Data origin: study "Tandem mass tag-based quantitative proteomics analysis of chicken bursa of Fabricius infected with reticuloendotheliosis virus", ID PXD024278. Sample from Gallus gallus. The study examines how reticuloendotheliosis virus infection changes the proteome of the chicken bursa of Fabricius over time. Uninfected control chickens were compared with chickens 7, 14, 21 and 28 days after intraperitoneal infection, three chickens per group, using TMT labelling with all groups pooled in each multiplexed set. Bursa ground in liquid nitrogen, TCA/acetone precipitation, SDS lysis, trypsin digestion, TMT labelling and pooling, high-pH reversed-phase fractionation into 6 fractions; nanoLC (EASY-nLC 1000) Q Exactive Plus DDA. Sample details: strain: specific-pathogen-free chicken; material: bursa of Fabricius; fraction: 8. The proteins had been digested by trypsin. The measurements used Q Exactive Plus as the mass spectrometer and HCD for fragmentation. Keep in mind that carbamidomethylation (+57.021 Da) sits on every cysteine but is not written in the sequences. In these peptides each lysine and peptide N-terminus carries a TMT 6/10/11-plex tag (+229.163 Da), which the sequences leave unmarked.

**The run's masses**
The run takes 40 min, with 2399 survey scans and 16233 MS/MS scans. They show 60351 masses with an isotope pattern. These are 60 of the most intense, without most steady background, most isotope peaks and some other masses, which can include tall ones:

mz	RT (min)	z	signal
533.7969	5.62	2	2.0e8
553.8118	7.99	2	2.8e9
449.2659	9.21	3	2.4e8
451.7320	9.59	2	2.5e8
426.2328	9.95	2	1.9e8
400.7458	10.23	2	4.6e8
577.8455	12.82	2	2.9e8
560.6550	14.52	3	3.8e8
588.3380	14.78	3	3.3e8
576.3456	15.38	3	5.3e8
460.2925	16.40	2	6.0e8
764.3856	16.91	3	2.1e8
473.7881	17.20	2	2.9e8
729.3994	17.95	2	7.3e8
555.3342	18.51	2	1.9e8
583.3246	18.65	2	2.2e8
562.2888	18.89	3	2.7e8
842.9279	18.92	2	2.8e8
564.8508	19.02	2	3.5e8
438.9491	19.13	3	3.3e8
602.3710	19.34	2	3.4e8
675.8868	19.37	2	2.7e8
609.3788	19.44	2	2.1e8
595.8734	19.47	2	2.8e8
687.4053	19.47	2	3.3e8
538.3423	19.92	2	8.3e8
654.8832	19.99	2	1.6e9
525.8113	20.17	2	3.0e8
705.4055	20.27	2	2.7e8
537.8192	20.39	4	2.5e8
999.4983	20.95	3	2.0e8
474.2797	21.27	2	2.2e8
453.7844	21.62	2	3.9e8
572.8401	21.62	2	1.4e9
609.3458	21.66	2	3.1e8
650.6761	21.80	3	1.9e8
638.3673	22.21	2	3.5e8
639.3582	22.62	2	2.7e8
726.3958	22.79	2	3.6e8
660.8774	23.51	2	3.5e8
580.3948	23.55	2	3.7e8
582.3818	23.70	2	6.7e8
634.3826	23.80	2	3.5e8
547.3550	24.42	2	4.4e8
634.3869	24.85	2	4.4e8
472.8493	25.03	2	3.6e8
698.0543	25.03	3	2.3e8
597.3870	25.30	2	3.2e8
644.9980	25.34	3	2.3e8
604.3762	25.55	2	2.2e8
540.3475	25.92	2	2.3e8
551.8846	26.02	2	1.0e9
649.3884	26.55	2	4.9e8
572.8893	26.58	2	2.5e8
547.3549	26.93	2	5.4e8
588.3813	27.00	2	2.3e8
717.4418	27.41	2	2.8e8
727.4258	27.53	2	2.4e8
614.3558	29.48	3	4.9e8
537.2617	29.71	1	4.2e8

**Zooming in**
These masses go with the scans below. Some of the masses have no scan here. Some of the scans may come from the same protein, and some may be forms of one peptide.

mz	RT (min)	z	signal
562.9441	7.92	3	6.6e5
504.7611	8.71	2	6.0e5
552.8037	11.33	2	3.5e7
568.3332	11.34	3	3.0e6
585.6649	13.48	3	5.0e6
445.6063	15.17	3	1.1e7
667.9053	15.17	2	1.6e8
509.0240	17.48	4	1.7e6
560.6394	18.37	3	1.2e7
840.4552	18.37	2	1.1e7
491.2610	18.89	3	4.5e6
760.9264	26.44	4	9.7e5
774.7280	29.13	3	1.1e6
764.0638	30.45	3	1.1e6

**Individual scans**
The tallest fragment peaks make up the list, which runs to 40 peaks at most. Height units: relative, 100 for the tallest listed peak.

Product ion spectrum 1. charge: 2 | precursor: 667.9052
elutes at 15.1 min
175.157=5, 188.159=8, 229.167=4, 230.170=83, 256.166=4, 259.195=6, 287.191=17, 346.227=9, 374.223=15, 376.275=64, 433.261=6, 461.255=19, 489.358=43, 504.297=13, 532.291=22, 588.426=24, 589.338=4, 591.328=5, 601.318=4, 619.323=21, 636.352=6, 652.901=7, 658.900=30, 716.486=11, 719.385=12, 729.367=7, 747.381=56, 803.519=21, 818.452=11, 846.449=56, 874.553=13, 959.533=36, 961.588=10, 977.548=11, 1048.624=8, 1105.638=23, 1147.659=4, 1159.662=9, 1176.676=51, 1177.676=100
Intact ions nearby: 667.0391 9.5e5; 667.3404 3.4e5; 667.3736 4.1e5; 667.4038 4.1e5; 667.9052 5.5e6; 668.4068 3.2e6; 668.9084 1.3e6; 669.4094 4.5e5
What each peak is:
376.28: y1
489.36: y2
588.43: y3
716.49: y4
803.52: y5
874.55: y6
961.59: y7
1048.62: y8
287.19: b1
374.22: b2
461.26: b3
532.29: b4
619.32: b5
747.38: b6
846.45: b7
959.53: b8
601.32: b5-H2O
729.37: b6-H2O
259.20: a1
346.23: a2
433.26: a3
504.30: a4
591.33: a5
719.39: a6
818.45: a7
658.90: precursor-H2O 2+
230.17: cleaved tag
Ranked matches:
- GSSASQVLK (99%)
From: Solute carrier family 25 member 3 (SLC25A3, A0A8V0Y9K6)

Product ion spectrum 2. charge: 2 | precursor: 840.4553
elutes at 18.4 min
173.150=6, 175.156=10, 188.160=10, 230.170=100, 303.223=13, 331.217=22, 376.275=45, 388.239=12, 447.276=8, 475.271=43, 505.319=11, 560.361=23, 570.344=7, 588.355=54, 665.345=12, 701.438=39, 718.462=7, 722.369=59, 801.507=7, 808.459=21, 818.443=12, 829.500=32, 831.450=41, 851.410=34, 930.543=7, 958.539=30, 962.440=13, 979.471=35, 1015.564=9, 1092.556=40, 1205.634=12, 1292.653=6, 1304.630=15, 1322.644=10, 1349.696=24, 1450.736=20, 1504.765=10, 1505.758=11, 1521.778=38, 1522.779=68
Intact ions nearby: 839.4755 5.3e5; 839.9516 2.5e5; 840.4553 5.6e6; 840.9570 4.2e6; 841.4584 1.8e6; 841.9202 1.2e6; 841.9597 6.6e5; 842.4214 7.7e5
What each peak is:
376.28: y1
505.32: y2
665.35: y3
722.37: y4
851.41: y5
979.47: y6
1092.56: y7
1205.63: y8
1349.70: y10
331.22: b1
388.24: b2
475.27: b3
588.36: b4
701.44: b5
829.50: b6
958.54: b7
1015.56: b8
1304.63: b10
962.44: y6-NH3
570.34: b4-H2O
303.22: a1
447.28: a3
560.36: a4
801.51: a6
930.54: a7
831.45: precursor-H2O 2+
230.17: cleaved tag
Ranked matches:
- TGSILQEGCEK (99%)
From: Succinate dehydrogenase [ubiquinone] flavoprotein subunit, mitochondrial (SDHA, Q9YHT1)

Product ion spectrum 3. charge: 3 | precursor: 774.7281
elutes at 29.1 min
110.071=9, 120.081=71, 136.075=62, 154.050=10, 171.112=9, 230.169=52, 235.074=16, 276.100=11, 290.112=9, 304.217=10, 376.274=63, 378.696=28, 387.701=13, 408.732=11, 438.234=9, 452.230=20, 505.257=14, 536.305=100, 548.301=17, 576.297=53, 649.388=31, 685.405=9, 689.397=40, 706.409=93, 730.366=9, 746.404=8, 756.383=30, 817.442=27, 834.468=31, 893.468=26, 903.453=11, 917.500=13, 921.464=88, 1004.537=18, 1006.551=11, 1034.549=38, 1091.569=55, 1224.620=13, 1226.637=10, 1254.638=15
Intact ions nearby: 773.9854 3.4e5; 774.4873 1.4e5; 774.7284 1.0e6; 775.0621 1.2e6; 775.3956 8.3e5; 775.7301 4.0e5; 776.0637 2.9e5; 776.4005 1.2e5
What each peak is:
376.27: y1
536.31: y2
649.39: y3
706.41: y4
834.47: y5
505.26: b2
576.30: b3
921.46: b6
1034.55: b7
1091.57: b8
1254.64: b9
817.44: y5-NH3
917.50: y6-CH4SO
1004.54: y7-CH4SO
1224.62: y9-CH4SO
756.38: b5-H2O
903.45: b6-H2O
548.30: a3
893.47: a6
1006.55: a7
1226.64: a9
171.11: int IG
235.07: int SM(+15.99)
276.10: int M(+15.99)Q
290.11: int W(+31.99)A
120.08: imm F
136.08: imm Y
230.17: cleaved tag
Ranked matches:
- GW(+31.99)APTFIGYSM(+15.99)QGLCK (90%)
From: Solute carrier family 25 member 3 (SLC25A3, A0A8V0Y9K6)

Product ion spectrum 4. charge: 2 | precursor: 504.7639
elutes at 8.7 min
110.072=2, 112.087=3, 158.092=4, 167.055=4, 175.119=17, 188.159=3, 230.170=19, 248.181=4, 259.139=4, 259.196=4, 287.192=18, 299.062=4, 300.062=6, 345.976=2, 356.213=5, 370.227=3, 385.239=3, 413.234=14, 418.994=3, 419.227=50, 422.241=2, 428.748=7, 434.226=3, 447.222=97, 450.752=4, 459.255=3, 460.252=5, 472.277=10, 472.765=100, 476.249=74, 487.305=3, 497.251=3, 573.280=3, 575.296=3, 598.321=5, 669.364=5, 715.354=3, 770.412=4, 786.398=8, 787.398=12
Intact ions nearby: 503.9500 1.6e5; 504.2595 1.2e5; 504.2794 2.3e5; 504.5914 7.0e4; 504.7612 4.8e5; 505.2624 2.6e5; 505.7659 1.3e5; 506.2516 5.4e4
What each peak is: none made
Ranked matches: unknown

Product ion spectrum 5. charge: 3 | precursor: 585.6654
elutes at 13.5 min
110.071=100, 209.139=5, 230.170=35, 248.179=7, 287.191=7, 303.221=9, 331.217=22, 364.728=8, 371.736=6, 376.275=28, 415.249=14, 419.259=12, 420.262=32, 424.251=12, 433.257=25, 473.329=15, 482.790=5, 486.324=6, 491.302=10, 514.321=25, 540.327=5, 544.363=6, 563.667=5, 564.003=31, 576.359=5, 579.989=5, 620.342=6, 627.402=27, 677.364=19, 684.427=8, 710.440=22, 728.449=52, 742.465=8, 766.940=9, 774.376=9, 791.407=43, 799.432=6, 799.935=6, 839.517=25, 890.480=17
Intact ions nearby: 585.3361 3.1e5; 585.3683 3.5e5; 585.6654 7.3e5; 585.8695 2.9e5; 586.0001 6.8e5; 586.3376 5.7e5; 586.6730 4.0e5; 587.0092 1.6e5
What each peak is:
376.28: y1
491.30: y2
620.34: y3
677.36: y4
791.41: y5
890.48: y6
287.19: b1
415.25: b2
514.32: b3
627.40: b4
728.45: b5
433.26: b6 2+
482.79: b7 2+
774.38: y5-NH3
710.44: b5-H2O
424.25: b6-H2O 2+
486.32: a3
579.99: precursor-NH3 3+
110.07: imm H
230.17: cleaved tag
Ranked matches:
- GQVITHVNGEDK (99%)
From: Succinate dehydrogenase [ubiquinone] flavoprotein subunit, mitochondrial (SDHA, Q9YHT1)

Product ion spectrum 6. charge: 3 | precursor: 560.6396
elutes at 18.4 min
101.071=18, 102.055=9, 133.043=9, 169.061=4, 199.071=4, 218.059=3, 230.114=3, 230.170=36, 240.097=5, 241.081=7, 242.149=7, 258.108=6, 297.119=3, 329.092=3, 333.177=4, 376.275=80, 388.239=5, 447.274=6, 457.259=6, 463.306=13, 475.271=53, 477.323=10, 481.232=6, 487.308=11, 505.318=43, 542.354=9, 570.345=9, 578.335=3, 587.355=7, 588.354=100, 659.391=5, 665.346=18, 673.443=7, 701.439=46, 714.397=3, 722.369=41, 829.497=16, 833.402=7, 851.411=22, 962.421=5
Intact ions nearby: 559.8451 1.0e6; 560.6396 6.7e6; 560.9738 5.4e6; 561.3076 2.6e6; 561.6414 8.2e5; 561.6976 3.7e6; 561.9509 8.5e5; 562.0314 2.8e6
Same neutral mass as scan 2, at another charge and at about the same time. Shared peaks include that scan's b4, b5, b6, y1, y2, y3, y4 and y5.
What each peak is:
376.28: y1
505.32: y2
665.35: y3
333.18: y3 2+
722.37: y4
851.41: y5
388.24: b2
475.27: b3
588.35: b4
701.44: b5
829.50: b6
487.31: y2-H2O
833.40: y5-H2O
481.23: y6-H2O 2+
457.26: b3-H2O
570.35: b4-H2O
447.27: a3
673.44: a5
218.06: int GC
230.11: int QE-CO
240.10: int QE-H2O
242.15: int LQ
258.11: int QE
101.07: imm Q
102.06: imm E
133.04: imm C(cam)
230.17: cleaved tag
Ranked matches:
- TGSILQEGCEK (99%)
From: Succinate dehydrogenase [ubiquinone] flavoprotein subunit, mitochondrial (SDHA, Q9YHT1)

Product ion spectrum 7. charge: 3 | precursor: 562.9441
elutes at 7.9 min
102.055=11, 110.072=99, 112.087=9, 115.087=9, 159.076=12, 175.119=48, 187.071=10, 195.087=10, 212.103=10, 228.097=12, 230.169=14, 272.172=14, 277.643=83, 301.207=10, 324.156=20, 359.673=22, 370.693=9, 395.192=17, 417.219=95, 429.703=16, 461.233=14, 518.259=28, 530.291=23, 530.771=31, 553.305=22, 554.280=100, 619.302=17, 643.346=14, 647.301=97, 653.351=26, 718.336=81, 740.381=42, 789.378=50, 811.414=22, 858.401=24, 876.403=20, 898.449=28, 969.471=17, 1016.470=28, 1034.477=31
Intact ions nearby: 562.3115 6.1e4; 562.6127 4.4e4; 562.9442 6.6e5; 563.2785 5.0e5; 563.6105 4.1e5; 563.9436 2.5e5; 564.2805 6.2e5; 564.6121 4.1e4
What each peak is:
175.12: y1
417.22: y4
554.28: y5
277.64: y5 2+
653.35: y6
740.38: y7
370.69: y7 2+
811.41: y8
898.45: y9
301.21: b1
461.23: b2
518.26: b3
647.30: b4
718.34: b5
789.38: b6
876.40: b7
1034.48: b9
858.40: b7-H2O
1016.47: b9-H2O
619.30: a4
159.08: int AS
187.07: int GE
195.09: int HG
102.06: imm E
110.07: imm H
112.09: imm R-NH3
230.17: cleaved tag
Ranked matches:
- ACGEAASASVHGANR (99%)
From: Succinate dehydrogenase [ubiquinone] flavoprotein subunit, mitochondrial (SDHA, Q9YHT1)

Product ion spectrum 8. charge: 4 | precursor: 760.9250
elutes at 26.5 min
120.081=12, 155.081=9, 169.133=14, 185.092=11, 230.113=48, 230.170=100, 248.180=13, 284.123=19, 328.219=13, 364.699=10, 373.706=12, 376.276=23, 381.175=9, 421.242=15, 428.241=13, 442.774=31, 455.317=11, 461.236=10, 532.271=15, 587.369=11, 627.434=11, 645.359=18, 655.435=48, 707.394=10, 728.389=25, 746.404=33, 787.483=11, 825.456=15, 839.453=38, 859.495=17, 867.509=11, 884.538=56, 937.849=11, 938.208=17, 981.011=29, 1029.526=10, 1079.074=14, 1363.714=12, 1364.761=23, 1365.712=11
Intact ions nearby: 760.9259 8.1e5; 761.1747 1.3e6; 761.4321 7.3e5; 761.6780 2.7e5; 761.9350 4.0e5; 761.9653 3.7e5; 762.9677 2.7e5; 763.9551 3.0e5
What each peak is:
230.11: y2
587.37: y3
787.48: y5
884.54: y6
442.77: y6 2+
461.24: b2
532.27: b3
645.36: b4
746.40: b5
859.50: b6
839.45: b11 2+
981.01: b14 2+
1029.53: b15 2+
1079.07: b16 2+
937.85: b20 3+
867.51: y6-NH3
728.39: b5-H2O
155.08: int PG
185.09: int PS
284.12: int PGE
328.22: int LTI
381.18: int PGEP
455.32: int KP
655.44: int PSIK
230.17: cleaved tag
Ranked matches:
- ACALTIAETCKPGEPVPSIKPN (99%)
From: Succinate dehydrogenase [ubiquinone] flavoprotein subunit, mitochondrial (SDHA, Q9YHT1)

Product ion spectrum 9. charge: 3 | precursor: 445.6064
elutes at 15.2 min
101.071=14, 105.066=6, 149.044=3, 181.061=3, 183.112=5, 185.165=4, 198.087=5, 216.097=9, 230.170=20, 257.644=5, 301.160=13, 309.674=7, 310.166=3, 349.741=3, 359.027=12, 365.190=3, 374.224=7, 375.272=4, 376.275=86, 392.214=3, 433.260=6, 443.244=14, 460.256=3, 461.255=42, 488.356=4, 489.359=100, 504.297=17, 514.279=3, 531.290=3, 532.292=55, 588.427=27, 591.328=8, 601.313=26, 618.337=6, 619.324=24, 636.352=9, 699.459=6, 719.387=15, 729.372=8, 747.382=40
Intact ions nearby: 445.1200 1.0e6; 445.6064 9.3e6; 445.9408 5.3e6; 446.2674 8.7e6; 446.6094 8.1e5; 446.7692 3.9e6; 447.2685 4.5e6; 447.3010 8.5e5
The same neutral mass as scan 1, in a different charge state and at about the same time. Recurring here: that scan's b2, b3, b4, b5, b6, y1, y2 and y3.
What each peak is:
376.28: y1
489.36: y2
588.43: y3
374.22: b2
461.26: b3
532.29: b4
619.32: b5
747.38: b6
699.46: y4-NH3
443.24: b3-H2O
514.28: b4-H2O
601.31: b5-H2O
729.37: b6-H2O
433.26: a3
504.30: a4
591.33: a5
719.39: a6
198.09: int SQ-H2O
216.10: int SQ
101.07: imm Q
230.17: cleaved tag
Ranked matches:
- GSSASQVLK (99%)
From: Solute carrier family 25 member 3 (SLC25A3, A0A8V0Y9K6)

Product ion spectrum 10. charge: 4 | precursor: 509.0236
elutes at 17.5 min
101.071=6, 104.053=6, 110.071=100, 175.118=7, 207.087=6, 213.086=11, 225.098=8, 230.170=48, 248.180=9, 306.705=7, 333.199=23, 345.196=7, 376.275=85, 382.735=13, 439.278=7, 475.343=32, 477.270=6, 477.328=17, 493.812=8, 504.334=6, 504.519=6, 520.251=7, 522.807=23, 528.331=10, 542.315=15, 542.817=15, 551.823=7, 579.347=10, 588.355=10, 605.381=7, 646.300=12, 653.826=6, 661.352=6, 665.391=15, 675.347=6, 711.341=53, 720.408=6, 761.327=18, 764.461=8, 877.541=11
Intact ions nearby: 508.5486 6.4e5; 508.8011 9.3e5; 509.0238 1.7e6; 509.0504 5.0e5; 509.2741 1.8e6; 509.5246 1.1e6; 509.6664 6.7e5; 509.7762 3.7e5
What each peak is:
376.28: y1
475.34: y2
306.71: y3 2+
345.20: b1
646.30: b3
761.33: b4
653.83: b7 2+
711.34: b8 2+
520.25: b9 3+
504.52: precursor-H2O 4+
661.35: int DMKG
104.05: imm M
110.07: imm H
230.17: cleaved tag
Ranked matches:
- DWDDMKGDHVK (99%)
From: Tyrosine-protein kinase Fyn (FYN, Q05876)

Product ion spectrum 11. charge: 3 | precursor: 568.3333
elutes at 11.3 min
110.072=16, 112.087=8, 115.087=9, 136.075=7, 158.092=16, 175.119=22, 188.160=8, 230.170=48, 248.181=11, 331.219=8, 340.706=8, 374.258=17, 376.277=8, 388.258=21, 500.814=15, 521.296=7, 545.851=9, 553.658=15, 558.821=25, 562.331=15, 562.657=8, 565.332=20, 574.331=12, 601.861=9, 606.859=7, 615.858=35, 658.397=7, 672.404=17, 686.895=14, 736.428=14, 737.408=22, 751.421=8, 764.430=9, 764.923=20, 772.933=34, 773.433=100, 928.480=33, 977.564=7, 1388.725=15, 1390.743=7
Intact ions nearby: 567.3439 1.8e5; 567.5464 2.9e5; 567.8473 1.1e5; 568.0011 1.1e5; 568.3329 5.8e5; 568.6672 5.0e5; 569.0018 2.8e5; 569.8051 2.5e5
What each peak is:
175.12: y1
574.33: y5
928.48: y8
686.90: y10 2+
331.22: b1
388.26: b3 2+
500.81: b5 2+
565.33: b6 2+
615.86: b7 2+
672.40: b8 2+
736.43: b9 2+
158.09: y1-NH3
606.86: b7-H2O 2+
562.33: precursor-H2O 3+
562.66: precursor-NH3 3+
112.09: imm R-NH3
230.17: cleaved tag
Ranked matches:
- TSKPQETLQGR (99%)
From: Zinc finger ZZ-type and EF-hand domain containing 1 (ZZEF1, A0A8V1AB20)

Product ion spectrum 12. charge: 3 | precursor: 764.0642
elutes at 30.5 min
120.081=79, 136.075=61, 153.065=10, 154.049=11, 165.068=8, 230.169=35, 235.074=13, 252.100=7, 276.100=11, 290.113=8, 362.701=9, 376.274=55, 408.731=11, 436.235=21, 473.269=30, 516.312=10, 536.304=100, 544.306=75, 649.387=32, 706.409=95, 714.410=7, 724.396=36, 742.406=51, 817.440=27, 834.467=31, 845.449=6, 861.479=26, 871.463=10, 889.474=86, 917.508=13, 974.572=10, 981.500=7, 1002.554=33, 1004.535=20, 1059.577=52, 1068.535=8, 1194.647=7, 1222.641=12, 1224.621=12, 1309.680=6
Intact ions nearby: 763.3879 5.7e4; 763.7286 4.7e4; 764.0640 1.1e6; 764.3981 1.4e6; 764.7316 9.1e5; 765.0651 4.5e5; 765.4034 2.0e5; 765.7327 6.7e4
Relative to scan 3, this peptide measures about 31.99 Da lighter. The peaks in common include that scan's y1, y2, y3, y4 and y5. Shifted by that mass: scan 3's b2 to 473.27, b3 to 544.31, b6 to 889.47, b7 to 1002.55, b8 to 1059.58.
What each peak is:
376.27: y1
536.30: y2
649.39: y3
706.41: y4
834.47: y5
981.50: y6
1068.54: y7
473.27: b2
544.31: b3
742.41: b5
889.47: b6
1002.55: b7
1059.58: b8
1222.64: b9
1309.68: b10
817.44: y5-NH3
917.51: y6-CH4SO
1004.54: y7-CH4SO
1224.62: y9-CH4SO
724.40: b5-H2O
871.46: b6-H2O
516.31: a3
714.41: a5
861.48: a6
1194.65: a9
235.07: int SM(+15.99)
276.10: int M(+15.99)Q
120.08: imm F
136.08: imm Y
230.17: cleaved tag
Ranked matches:
- GWAPTFIGYSM(+15.99)QGLCK (99%)
From: Solute carrier family 25 member 3 (SLC25A3, A0A8V0Y9K6)

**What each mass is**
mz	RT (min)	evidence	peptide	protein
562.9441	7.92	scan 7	ACGEAASASVHGANR	SDHA
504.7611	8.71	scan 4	unknown	-
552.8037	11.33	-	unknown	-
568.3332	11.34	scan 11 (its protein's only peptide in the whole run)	TSKPQETLQGR	ZZEF1 (rests on one peptide)
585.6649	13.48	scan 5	GQVITHVNGEDK	SDHA
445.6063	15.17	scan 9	GSSASQVLK	SLC25A3
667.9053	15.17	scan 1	GSSASQVLK	SLC25A3
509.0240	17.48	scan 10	DWDDMKGDHVK	FYN
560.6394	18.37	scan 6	TGSILQEGCEK	SDHA
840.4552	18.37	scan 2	TGSILQEGCEK	SDHA
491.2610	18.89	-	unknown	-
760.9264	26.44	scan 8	ACALTIAETCKPGEPVPSIKPN	SDHA
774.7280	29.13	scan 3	GW(+31.99)APTFIGYSM(+15.99)QGLCK	SLC25A3
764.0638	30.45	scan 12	GWAPTFIGYSM(+15.99)QGLCK	SLC25A3

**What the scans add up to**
- Scans 1, 3, 9 and 12: 2 peptides of Solute carrier family 25 member 3 (SLC25A3, A0A8V0Y9K6). These scans cover residues 118-133 and 292-300 of its 358 residues.
- Scans 2, 5, 6, 7 and 8: 4 peptides of Succinate dehydrogenase [ubiquinone] flavoprotein subunit, mitochondrial (SDHA, Q9YHT1). These scans cover residues 420-431, 438-452, 467-488 and 529-539 of its 665 residues.